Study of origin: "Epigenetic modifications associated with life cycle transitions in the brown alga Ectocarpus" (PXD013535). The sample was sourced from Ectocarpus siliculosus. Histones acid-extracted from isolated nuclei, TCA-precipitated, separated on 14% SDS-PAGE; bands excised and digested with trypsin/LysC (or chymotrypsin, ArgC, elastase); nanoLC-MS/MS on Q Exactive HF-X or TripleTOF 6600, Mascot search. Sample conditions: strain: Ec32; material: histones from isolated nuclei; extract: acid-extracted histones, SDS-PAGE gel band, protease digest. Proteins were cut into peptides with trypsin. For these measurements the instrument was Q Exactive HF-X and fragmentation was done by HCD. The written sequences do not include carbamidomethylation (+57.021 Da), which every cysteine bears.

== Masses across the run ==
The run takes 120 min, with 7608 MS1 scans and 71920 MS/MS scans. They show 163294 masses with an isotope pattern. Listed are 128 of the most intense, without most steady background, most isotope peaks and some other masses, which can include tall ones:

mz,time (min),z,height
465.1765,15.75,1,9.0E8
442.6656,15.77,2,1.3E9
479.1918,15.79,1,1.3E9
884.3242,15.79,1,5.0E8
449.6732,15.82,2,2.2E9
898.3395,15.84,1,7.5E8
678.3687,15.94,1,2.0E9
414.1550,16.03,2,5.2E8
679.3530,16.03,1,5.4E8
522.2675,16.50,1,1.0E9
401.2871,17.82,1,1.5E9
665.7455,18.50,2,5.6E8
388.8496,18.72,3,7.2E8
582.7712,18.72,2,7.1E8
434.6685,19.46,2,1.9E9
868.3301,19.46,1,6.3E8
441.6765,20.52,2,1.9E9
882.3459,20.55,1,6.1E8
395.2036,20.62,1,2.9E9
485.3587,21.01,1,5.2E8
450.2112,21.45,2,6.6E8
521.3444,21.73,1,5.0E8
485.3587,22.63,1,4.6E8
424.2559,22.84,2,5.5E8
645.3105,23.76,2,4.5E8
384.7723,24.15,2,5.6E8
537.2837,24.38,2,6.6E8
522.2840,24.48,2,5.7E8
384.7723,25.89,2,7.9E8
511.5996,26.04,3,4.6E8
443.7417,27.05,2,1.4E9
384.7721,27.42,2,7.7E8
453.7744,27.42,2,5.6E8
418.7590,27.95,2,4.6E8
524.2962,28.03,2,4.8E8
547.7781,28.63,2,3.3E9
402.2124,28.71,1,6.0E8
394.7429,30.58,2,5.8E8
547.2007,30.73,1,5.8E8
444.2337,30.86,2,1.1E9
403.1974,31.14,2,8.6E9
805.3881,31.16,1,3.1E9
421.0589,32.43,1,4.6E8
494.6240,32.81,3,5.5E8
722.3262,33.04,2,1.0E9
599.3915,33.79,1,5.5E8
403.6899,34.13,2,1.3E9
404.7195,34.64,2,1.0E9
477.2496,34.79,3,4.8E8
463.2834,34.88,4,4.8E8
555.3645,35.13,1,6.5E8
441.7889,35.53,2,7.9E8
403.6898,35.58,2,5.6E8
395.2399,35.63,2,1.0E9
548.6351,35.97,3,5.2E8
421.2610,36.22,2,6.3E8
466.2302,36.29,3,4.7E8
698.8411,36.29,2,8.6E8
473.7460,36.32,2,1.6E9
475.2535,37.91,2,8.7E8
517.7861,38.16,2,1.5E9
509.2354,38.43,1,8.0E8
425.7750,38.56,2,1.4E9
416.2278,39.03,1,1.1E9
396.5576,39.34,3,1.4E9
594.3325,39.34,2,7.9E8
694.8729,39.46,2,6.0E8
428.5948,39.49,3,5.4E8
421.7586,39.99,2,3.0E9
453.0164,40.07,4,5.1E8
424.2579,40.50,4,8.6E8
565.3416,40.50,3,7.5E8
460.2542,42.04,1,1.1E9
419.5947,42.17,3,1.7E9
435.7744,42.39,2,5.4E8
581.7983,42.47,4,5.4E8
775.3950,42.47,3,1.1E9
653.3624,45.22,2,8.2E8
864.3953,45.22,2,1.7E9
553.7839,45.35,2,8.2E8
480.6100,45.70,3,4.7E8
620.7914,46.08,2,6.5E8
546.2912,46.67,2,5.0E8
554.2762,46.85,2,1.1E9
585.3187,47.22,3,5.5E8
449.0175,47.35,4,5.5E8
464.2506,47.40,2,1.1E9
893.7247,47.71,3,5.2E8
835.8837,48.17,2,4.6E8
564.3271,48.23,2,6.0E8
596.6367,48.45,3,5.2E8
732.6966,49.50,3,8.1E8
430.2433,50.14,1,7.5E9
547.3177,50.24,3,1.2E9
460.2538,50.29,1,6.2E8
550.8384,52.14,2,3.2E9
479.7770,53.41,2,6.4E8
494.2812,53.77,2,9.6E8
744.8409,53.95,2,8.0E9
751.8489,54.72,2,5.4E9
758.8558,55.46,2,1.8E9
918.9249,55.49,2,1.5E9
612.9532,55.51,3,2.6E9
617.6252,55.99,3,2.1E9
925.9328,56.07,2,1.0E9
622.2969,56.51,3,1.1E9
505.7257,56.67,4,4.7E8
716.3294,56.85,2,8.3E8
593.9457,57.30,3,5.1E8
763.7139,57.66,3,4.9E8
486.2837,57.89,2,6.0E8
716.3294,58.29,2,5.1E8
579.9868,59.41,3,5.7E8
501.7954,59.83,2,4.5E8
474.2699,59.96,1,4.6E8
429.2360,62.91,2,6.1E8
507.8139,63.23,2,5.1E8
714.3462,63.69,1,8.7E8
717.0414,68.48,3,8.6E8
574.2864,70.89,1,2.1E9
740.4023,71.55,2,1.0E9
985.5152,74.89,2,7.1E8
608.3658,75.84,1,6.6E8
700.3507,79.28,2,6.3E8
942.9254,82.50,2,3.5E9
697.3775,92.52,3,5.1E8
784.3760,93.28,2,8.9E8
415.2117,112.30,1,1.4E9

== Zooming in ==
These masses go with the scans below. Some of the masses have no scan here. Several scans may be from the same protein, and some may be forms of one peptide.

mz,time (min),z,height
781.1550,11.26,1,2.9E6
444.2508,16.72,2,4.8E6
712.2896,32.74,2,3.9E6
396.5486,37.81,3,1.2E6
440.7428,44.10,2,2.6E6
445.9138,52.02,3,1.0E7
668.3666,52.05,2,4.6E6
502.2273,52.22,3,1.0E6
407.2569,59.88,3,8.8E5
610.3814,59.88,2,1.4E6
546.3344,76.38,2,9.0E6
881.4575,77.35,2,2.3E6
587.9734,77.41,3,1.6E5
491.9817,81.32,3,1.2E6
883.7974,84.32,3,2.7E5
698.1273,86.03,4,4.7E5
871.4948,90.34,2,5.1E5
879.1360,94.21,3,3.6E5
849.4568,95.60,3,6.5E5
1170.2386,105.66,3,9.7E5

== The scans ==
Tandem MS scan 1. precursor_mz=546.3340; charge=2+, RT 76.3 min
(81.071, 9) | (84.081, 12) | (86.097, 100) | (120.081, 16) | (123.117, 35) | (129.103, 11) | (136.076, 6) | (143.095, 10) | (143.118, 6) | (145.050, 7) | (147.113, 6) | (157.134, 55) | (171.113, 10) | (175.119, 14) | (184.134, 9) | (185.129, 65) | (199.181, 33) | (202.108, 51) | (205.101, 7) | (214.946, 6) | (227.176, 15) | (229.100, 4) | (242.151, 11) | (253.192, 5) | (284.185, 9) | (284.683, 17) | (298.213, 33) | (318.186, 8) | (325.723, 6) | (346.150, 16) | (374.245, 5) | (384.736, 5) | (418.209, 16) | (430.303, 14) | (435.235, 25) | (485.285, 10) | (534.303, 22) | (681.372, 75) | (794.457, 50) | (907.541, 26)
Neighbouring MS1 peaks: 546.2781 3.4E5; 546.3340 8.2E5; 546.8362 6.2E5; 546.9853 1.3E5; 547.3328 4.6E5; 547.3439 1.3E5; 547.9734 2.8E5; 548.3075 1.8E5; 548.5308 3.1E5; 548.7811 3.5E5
Assignment: AIIIFVPYR - 99%
Protein: 40S ribosomal protein S7 (Esi_0055_0017, D7G463)
Fragment matches: 175.119 -> y1; 435.235 -> y3; 534.303 -> y4; 681.372 -> y5; 794.457 -> y6; 907.541 -> y7; 185.129 -> b2; 298.213 -> b3; 418.209 -> y3-NH3; 157.134 -> a2; 199.181 -> int(II-CO); 227.176 -> int(II); 374.245 -> int(IIF); 86.097 -> imm(L/I); 120.081 -> imm(F); 136.076 -> imm(Y)

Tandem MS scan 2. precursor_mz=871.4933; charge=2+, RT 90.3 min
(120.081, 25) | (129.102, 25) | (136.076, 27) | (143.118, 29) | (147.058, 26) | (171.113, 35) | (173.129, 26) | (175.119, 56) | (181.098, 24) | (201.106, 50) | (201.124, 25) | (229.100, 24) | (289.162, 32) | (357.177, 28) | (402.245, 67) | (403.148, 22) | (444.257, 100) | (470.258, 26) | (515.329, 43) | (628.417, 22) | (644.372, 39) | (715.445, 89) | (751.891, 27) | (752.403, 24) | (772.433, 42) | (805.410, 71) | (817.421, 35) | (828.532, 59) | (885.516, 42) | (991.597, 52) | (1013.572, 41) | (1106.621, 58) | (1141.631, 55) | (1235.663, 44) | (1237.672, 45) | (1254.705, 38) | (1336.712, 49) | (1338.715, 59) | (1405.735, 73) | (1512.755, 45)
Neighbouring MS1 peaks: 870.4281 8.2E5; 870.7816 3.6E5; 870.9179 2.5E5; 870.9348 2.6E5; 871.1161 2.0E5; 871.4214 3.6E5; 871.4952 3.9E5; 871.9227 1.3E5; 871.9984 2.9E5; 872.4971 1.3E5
Assignment: SISSLLQQLQSLPTAR - 99%
Protein: Uncharacterized protein (Esi_0185_0004, D7FP30)
Fragment matches: 175.119 -> y1; 444.257 -> y4; 644.372 -> y6; 772.433 -> y7; 885.516 -> y8; 1013.572 -> y9; 1141.631 -> y10; 1254.705 -> y11; 201.124 -> b2; 357.177 -> b4-H2O; 470.258 -> b5-H2O; 173.129 -> a2
Probably mixed in: M[Oxidation]PCTEDYLSLILNR, charge 2, m/z 870.92; its peaks: 289.162 -> y2; 402.245 -> y3; 515.329 -> y4; 628.417 -> y5; 715.445 -> y6; 828.532 -> y7; 991.597 -> y8; 1106.621 -> y9; 1235.663 -> y10; 1336.712 -> y11

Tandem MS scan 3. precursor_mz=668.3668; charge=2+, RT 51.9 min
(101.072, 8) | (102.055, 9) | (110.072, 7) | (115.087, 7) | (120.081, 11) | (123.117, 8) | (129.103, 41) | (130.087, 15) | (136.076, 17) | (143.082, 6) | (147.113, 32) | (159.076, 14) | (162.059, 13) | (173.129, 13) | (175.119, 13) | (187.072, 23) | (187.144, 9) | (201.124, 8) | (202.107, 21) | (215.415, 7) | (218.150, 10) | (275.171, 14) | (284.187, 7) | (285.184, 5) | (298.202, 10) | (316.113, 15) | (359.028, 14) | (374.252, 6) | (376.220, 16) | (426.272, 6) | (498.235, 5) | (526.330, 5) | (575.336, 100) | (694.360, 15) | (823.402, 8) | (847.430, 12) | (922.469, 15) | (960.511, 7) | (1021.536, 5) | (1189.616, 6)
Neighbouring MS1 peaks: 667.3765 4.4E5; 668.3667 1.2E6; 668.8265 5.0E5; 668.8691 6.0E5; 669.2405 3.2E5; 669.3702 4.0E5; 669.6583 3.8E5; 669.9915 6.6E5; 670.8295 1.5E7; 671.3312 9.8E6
Assignment: ADIRDLYITGAK - 99%
Protein: 40S ribosomal protein S7 (Esi_0055_0017, D7G463)
Fragment matches: 147.113 -> y1; 218.150 -> y2; 275.171 -> y3; 376.220 -> y4; 575.336 -> y10^2+; 187.072 -> b2; 847.430 -> b7; 960.511 -> b8; 1189.616 -> b11; 129.103 -> y1-H2O; 130.087 -> y1-NH3; 201.124 -> y2-NH3; 159.076 -> a2; 136.076 -> imm(Y)
Probably mixed in: GEEVVEPVMGYK, charge 2, m/z 668.83; its peaks: 316.113 -> b3; 498.235 -> y4; 694.360 -> y6; 823.402 -> y7; 922.469 -> y8; 1021.536 -> y9

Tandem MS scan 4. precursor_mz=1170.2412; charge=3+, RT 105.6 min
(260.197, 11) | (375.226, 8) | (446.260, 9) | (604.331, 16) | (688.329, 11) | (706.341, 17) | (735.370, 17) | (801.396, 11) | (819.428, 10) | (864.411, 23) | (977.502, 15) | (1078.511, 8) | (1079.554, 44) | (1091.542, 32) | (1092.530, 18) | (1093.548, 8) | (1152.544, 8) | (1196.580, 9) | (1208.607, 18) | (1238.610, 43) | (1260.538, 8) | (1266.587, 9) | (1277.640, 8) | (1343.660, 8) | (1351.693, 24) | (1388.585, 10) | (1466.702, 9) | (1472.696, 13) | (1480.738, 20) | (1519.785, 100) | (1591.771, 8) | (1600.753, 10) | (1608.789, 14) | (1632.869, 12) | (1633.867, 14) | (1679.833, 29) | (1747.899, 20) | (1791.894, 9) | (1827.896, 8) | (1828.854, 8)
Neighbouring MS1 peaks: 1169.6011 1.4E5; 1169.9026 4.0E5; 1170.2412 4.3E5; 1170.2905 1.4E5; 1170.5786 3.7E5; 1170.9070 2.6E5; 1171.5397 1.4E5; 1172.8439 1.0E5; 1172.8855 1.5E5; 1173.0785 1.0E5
Assignment: IVKPEGQEADEFEQQVAQELFNLEMSAADIK isolated at M+2 - 99%
Protein: 40S ribosomal protein S7 (Esi_0055_0017, D7G463)
Fragment matches: 260.197 -> y2; 375.226 -> y3; 446.260 -> y4; 604.331 -> y6; 735.370 -> y7; 864.411 -> y8; 977.502 -> y9; 1091.542 -> y10; 1238.610 -> y11; 1351.693 -> y12; 1480.738 -> y13; 1608.789 -> y14; 1679.833 -> y15; 1196.580 -> b11; 1343.660 -> b12; 1472.696 -> b13; 1600.753 -> b14; 1827.896 -> b16; 1078.511 -> b19^2+; 1591.771 -> y14-NH3

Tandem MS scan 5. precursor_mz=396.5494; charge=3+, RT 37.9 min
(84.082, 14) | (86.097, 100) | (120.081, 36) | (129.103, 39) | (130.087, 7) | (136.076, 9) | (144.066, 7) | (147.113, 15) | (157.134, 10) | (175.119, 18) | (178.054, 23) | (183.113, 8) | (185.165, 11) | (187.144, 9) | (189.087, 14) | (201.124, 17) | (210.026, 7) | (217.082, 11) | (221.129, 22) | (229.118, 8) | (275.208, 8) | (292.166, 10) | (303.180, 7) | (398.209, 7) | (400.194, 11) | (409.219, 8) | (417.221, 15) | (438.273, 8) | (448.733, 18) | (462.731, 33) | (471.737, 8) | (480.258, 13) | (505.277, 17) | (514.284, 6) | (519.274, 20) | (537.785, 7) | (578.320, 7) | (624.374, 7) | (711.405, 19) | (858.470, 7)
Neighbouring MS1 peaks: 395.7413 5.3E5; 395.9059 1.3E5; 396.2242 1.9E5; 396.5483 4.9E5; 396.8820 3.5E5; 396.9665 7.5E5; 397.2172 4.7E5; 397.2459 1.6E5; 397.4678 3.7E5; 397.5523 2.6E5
Assignment: LDTFSSVYKK - 99%
Protein: 40S ribosomal protein S7 (Esi_0055_0017, D7G463)
Fragment matches: 147.113 -> y1; 275.208 -> y2; 438.273 -> y3; 624.374 -> y5; 711.405 -> y6; 858.470 -> y7; 480.258 -> y8^2+; 537.785 -> y9^2+; 229.118 -> b2; 129.103 -> y1-H2O; 130.087 -> y1-NH3; 201.124 -> a2; 189.087 -> int(DT-CO); 217.082 -> int(DT); 292.166 -> int(YK); 84.082 -> imm(K-NH3); 86.097 -> imm(L/I); 120.081 -> imm(F); 136.076 -> imm(Y)

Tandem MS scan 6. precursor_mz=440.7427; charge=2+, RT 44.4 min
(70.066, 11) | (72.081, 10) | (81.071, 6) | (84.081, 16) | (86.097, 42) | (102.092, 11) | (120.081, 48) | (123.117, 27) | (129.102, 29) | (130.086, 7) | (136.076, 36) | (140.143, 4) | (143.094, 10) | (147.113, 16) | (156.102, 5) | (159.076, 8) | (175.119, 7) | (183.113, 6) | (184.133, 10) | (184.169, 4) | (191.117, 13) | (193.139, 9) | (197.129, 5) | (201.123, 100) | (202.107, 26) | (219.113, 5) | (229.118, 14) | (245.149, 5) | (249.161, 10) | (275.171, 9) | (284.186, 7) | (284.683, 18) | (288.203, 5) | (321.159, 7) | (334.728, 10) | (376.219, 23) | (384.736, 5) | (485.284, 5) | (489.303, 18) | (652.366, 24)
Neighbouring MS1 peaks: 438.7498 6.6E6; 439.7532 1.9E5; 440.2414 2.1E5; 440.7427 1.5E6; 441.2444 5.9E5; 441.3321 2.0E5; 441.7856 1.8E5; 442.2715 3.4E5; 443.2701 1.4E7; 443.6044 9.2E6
Against scan 3, this peptide measures about 455.25 Da lighter. Shared peaks include that scan's y1, y3 and y4.
Assignment: DLYITGAK - 99%
Protein: 40S ribosomal protein S7 (Esi_0055_0017, D7G463)
Fragment matches: 147.113 -> y1; 275.171 -> y3; 376.219 -> y4; 489.303 -> y5; 652.366 -> y6; 229.118 -> b2; 129.102 -> y1-H2O; 130.086 -> y1-NH3; 201.123 -> a2; 159.076 -> int(TG); 84.081 -> imm(K-NH3); 86.097 -> imm(L/I); 136.076 -> imm(Y)

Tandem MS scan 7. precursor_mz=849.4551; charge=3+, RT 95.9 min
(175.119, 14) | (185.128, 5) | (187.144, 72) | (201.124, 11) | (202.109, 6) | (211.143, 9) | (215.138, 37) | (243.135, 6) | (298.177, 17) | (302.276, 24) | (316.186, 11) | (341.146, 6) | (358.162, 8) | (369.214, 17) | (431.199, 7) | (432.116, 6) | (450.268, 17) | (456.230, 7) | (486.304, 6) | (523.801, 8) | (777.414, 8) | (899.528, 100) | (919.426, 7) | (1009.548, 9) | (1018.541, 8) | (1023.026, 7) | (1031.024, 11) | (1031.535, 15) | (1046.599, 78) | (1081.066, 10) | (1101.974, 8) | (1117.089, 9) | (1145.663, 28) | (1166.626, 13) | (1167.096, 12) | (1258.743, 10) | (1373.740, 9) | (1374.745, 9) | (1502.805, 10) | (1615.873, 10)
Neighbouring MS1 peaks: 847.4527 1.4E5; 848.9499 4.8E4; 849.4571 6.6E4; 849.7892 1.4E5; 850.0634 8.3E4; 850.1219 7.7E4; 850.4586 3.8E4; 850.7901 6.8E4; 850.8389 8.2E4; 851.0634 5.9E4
Assignment: TLTAVQDAMLEDLVFPTEIVGKR - 90%
Protein: 40S ribosomal protein S7 (Esi_0055_0017, D7G463)
Fragment matches: 175.119 -> y1; 899.528 -> y8; 450.268 -> y8^2+; 1046.599 -> y9; 523.801 -> y9^2+; 1145.663 -> y10; 1258.743 -> y11; 1502.805 -> y13; 1031.024 -> y18^2+; 1166.626 -> y21^2+; 215.138 -> b2; 316.186 -> b3; 298.177 -> b3-H2O; 369.214 -> b4-H2O; 187.144 -> a2; 243.135 -> int(LE); 358.162 -> int(LED)

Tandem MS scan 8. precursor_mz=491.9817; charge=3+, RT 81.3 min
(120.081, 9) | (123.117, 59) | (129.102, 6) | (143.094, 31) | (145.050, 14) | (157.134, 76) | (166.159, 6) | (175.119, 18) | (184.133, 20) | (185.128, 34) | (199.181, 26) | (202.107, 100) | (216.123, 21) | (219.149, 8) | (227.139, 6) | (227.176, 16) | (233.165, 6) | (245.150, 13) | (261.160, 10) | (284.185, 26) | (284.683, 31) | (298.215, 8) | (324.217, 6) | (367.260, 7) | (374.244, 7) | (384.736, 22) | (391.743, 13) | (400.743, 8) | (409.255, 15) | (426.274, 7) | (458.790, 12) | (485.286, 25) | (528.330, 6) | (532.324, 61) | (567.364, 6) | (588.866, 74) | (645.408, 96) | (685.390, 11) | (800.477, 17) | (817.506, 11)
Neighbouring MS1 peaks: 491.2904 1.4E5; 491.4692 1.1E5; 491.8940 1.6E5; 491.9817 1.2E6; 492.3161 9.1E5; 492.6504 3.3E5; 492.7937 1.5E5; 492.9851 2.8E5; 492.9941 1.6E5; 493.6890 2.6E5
Against scan 1, this peptide measures about 382.27 Da heavier. Shared peaks include scan 1's b2, b3 and y1. Shifted by that mass: that scan's y3 to 817.506 (y6 here).
Assignment: AIIIFVPYRLLR - 99%
Protein: 40S ribosomal protein S7 (Esi_0055_0017, D7G463)
Fragment matches: 175.119 -> y1; 817.506 -> y6; 409.255 -> y6^2+; 458.790 -> y7^2+; 532.324 -> y8^2+; 588.866 -> y9^2+; 645.408 -> y10^2+; 185.128 -> b2; 298.215 -> b3; 800.477 -> y6-NH3; 400.743 -> y6-NH3^2+; 157.134 -> a2; 199.181 -> int(II-CO); 227.176 -> int(II); 233.165 -> int(IF-CO); 261.160 -> int(IF); 374.244 -> int(IIF); 120.081 -> imm(F)

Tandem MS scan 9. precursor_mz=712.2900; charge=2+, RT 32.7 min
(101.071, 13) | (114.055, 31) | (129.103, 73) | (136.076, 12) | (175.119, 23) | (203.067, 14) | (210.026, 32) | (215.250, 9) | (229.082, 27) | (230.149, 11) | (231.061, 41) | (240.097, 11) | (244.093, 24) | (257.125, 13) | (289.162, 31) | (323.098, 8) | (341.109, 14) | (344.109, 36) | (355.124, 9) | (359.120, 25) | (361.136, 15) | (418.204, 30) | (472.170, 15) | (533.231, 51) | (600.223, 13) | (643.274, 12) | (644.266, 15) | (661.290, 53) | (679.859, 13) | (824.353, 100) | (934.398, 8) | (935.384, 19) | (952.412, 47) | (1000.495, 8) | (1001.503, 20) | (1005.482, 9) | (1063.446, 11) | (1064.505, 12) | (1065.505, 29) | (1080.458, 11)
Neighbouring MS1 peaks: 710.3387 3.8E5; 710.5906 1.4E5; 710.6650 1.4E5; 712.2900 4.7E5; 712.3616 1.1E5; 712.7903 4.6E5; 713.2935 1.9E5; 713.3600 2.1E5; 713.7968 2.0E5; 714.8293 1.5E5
Assignment: [Acetyl]-ADDQQYQDENR - 99%
Protein: RRM domain-containing protein (Esi_0144_0071, D7FKJ7)
Fragment matches: 175.119 -> y1; 289.162 -> y2; 418.204 -> y3; 533.231 -> y4; 661.290 -> y5; 824.353 -> y6; 952.412 -> y7; 114.055 -> b1; 229.082 -> b2; 344.109 -> b3; 472.170 -> b4; 600.223 -> b5; 643.274 -> y5-H2O; 644.266 -> y5-NH3; 934.398 -> y7-H2O; 935.384 -> y7-NH3; 1063.446 -> y8-NH3; 203.067 -> int(DD-CO); 231.061 -> int(DD); 244.093 -> int(DQ); 257.125 -> int(QQ); 359.120 -> int(DDQ); 101.071 -> imm(Q); 136.076 -> imm(Y)

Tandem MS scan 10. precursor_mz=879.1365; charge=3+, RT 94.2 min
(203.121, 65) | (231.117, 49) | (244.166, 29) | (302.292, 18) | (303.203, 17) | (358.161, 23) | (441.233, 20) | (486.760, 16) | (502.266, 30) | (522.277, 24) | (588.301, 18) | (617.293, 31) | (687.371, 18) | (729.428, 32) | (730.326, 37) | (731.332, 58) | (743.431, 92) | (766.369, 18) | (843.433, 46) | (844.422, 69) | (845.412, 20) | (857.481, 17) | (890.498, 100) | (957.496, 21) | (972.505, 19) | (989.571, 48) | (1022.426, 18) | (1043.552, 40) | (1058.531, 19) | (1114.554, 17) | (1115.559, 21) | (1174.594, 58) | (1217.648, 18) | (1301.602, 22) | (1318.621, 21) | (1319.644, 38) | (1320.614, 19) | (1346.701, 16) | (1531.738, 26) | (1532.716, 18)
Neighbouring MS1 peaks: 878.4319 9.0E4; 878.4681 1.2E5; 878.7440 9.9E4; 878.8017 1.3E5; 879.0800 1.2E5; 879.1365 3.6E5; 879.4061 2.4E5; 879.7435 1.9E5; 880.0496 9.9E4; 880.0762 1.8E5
Assignment: SRTLTAVQDAMLEDLVFPTEIVGK isolated at M+2 - 90%
Protein: 40S ribosomal protein S7 (Esi_0055_0017, D7G463)
Fragment matches: 303.203 -> y3; 743.431 -> y7; 890.498 -> y8; 989.571 -> y9; 1346.701 -> y12; 729.428 -> b7; 857.481 -> b8; 972.505 -> b9; 486.760 -> b9^2+; 1043.552 -> b10; 522.277 -> b10^2+; 1174.594 -> b11; 1531.738 -> b14; 766.369 -> b14^2+; 358.161 -> int(LED); 441.233 -> int(PTEI)

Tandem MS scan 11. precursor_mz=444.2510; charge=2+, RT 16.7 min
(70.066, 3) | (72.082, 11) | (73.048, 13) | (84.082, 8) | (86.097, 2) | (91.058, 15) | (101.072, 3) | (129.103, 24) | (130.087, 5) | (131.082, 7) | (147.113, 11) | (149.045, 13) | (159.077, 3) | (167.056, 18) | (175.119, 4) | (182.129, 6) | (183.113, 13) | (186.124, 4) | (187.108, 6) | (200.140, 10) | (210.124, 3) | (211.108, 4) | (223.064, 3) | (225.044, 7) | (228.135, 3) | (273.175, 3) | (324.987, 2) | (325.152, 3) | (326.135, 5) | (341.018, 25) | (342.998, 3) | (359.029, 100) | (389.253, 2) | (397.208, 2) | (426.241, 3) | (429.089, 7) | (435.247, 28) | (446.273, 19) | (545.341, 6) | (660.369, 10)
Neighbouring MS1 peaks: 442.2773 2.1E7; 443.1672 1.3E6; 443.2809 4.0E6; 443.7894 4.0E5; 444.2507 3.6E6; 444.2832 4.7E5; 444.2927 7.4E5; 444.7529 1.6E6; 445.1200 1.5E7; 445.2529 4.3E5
Assignment: QVDVGGGKK - 99%
Protein: 40S ribosomal protein S7 (Esi_0055_0017, D7G463)
Fragment matches: 147.113 -> y1; 389.253 -> y4; 446.273 -> y5; 545.341 -> y6; 273.175 -> y6^2+; 660.369 -> y7; 228.135 -> b2; 129.103 -> y1-H2O; 130.087 -> y1-NH3; 210.124 -> b2-H2O; 211.108 -> b2-NH3; 325.152 -> b3-H2O; 326.135 -> b3-NH3; 101.072 -> a1; 200.140 -> a2; 435.247 -> precursor-H2O^2+; 72.082 -> imm(V); 84.082 -> imm(K-NH3)

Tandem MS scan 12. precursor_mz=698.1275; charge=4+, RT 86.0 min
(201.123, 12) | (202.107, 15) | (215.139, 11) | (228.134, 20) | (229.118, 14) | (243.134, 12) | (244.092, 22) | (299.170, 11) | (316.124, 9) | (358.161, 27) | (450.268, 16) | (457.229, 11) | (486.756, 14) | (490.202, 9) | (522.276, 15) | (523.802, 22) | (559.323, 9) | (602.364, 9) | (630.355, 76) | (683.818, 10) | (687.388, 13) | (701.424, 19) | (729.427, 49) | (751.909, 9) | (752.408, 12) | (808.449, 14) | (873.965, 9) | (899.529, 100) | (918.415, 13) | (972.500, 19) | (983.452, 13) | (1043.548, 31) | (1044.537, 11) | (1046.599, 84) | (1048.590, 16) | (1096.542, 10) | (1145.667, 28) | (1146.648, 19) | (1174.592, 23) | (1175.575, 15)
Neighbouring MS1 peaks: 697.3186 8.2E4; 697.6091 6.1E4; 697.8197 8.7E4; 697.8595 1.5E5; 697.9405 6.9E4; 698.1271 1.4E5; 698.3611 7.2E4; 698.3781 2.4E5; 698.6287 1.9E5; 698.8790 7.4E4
Relative to scan 7, this peptide measures about 243.14 Da heavier. Recurring here: that scan's y8, y8^2+, y9, y9^2+ and y10. Shifted by that mass: that scan's b3 to 559.323 (b5 here).
Assignment: SRTLTAVQDAMLEDLVFPTEIVGKR - 99%
Protein: 40S ribosomal protein S7 (Esi_0055_0017, D7G463)
Fragment matches: 701.424 -> y6; 899.529 -> y8; 450.268 -> y8^2+; 1046.599 -> y9; 523.802 -> y9^2+; 1145.667 -> y10; 687.388 -> y12^2+; 751.909 -> y13^2+; 808.449 -> y14^2+; 873.965 -> y15^2+; 559.323 -> b5; 630.355 -> b6; 729.427 -> b7; 972.500 -> b9; 486.756 -> b9^2+; 1043.548 -> b10; 522.276 -> b10^2+; 1174.592 -> b11; 602.364 -> a6; 201.123 -> int(DL-CO); 215.139 -> int(TL); 228.134 -> int(VQ); 229.118 -> int(DL); 243.134 -> int(LE); 244.092 -> int(QD); 299.170 -> int(AVQ); 358.161 -> int(LED); 457.229 -> int(EDLV); 752.408 -> y13^2+ isotope

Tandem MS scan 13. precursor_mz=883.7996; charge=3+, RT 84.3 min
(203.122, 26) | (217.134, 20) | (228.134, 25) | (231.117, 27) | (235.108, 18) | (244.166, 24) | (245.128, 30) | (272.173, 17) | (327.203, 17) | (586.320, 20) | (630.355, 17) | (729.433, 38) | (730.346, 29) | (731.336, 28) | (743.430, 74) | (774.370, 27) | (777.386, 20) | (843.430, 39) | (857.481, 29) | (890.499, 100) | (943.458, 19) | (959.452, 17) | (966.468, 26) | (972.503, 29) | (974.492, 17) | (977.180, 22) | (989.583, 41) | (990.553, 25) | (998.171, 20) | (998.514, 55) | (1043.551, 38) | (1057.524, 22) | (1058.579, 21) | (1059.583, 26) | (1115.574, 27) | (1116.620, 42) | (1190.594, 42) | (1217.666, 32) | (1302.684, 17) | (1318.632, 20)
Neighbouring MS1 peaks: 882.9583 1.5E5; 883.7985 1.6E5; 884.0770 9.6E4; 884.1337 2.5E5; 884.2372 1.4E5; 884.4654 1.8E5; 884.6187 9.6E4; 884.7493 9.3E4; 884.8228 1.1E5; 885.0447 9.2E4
Relative to scan 12, the neutral mass is about 140.10 Da lighter. Shared peaks include that scan's b6, b7, b9 and b10.
Assignment: SRTLTAVQDAM[Oxidation]LEDLVFPTEIVGK - 90%
Protein: 40S ribosomal protein S7 (Esi_0055_0017, D7G463)
Fragment matches: 743.430 -> y7; 890.499 -> y8; 989.583 -> y9; 1217.666 -> y11; 630.355 -> b6; 729.433 -> b7; 857.481 -> b8; 972.503 -> b9; 1043.551 -> b10; 1190.594 -> b11; 774.370 -> b14^2+

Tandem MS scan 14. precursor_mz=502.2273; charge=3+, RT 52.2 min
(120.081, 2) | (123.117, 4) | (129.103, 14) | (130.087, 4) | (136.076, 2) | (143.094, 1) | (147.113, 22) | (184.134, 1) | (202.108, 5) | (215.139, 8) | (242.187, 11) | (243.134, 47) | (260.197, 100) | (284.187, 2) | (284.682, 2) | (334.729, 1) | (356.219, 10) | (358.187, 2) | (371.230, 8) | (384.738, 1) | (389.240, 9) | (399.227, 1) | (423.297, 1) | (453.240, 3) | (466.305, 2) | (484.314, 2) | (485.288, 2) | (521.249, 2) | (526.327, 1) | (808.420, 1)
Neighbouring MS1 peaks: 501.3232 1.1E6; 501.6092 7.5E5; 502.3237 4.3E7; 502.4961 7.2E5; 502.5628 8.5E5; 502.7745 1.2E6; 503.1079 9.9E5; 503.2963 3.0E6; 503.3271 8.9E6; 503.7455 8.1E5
Assignment: unassigned

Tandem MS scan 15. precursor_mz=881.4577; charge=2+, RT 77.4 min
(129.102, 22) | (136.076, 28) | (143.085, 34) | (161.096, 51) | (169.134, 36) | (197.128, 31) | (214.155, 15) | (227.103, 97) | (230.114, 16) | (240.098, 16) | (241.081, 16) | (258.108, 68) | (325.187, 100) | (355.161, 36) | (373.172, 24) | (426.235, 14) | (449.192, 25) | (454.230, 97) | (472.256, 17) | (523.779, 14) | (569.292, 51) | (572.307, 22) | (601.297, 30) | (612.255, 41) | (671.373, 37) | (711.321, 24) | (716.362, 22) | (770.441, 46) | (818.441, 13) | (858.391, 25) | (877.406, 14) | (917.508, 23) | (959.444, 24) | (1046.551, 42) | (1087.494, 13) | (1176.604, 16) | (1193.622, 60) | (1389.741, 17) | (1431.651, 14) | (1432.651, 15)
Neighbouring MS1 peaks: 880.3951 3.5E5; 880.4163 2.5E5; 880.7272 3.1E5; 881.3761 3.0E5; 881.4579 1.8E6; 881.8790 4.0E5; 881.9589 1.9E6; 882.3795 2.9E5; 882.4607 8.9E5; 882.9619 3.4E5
Assignment: ITNKDVVFEFPVQEP - 99%
Protein: 40S ribosomal protein S7 (Esi_0055_0017, D7G463)
Fragment matches: 373.172 -> y3; 569.292 -> y5; 716.362 -> y6; 572.307 -> b5; 671.373 -> b6; 770.441 -> b7; 917.508 -> b8; 1046.551 -> b9; 523.779 -> b9^2+; 1193.622 -> b10; 1389.741 -> b12; 227.103 -> y2-H2O; 355.161 -> y3-H2O; 454.230 -> y4-H2O; 197.128 -> b2-H2O; 230.114 -> int(QE-CO); 240.098 -> int(QE-H2O); 258.108 -> int(QE); 325.187 -> int(PVQ); 472.256 -> int(FPVQ)

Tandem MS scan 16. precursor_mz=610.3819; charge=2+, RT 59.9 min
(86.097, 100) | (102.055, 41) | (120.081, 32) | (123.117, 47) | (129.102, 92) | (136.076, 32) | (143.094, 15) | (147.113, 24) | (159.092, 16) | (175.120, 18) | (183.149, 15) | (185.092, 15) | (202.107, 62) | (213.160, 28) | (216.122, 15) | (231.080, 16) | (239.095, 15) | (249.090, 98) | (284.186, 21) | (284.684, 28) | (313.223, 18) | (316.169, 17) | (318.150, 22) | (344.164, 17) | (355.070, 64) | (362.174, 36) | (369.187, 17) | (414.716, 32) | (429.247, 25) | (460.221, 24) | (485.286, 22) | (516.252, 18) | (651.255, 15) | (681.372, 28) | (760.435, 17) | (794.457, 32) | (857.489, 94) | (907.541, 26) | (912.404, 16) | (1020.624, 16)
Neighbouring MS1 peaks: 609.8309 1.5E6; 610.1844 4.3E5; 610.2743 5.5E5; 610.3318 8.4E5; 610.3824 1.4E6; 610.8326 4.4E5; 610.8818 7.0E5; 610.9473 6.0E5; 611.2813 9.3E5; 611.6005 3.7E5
Relative to scan 1, this peptide measures about 128.10 Da heavier. Shared peaks include that scan's y1, y5, y6 and y7. Moved by the same mass: that scan's b2 to 313.223 (b3 here).
Assignment: KAIIIFVPYR - 99%
Protein: 40S ribosomal protein S7 (Esi_0055_0017, D7G463)
Fragment matches: 175.120 -> y1; 681.372 -> y5; 794.457 -> y6; 907.541 -> y7; 1020.624 -> y8; 313.223 -> b3; 86.097 -> imm(L/I); 120.081 -> imm(F); 136.076 -> imm(Y)

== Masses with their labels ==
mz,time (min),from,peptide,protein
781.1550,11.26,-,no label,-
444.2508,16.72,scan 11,QVDVGGGKK,40S ribosomal protein S7 (D7G463)
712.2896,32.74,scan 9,[Acetyl]-ADDQQYQDENR,RRM domain-containing protein (D7FKJ7)
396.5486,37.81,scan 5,LDTFSSVYKK,40S ribosomal protein S7 (D7G463)
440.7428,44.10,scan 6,DLYITGAK,40S ribosomal protein S7 (D7G463)
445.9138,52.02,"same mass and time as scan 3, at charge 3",ADIRDLYITGAK,40S ribosomal protein S7 (D7G463)
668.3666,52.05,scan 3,ADIRDLYITGAK,40S ribosomal protein S7 (D7G463)
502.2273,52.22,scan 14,no label,-
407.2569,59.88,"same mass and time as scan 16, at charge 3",KAIIIFVPYR,40S ribosomal protein S7 (D7G463)
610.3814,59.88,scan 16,KAIIIFVPYR,40S ribosomal protein S7 (D7G463)
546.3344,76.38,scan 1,AIIIFVPYR,40S ribosomal protein S7 (D7G463)
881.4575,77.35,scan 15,ITNKDVVFEFPVQEP,40S ribosomal protein S7 (D7G463)
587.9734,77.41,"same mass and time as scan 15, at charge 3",ITNKDVVFEFPVQEP,40S ribosomal protein S7 (D7G463)
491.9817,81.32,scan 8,AIIIFVPYRLLR,40S ribosomal protein S7 (D7G463)
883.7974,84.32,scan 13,SRTLTAVQDAM[Oxidation]LEDLVFPTEIVGK,40S ribosomal protein S7 (D7G463)
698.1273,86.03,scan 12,SRTLTAVQDAMLEDLVFPTEIVGKR,40S ribosomal protein S7 (D7G463)
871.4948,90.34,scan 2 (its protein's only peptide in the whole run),SISSLLQQLQSLPTAR,Uncharacterized protein (D7FP30) (rests on one peptide)
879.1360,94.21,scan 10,SRTLTAVQDAMLEDLVFPTEIVGK isolated at M+2,40S ribosomal protein S7 (D7G463)
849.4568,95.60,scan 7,TLTAVQDAMLEDLVFPTEIVGKR,40S ribosomal protein S7 (D7G463)
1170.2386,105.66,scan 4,IVKPEGQEADEFEQQVAQELFNLEMSAADIK isolated at M+2,40S ribosomal protein S7 (D7G463)

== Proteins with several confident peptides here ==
- Scans 1, 3, 4, 5, 6, 7, 8, 10, 11, 12, 13, 15 and 16: 12 peptides of 40S ribosomal protein S7 (Esi_0055_0017, D7G463). These scans cover residues 526-589, 637-661 and 688-712 of its 712 residues.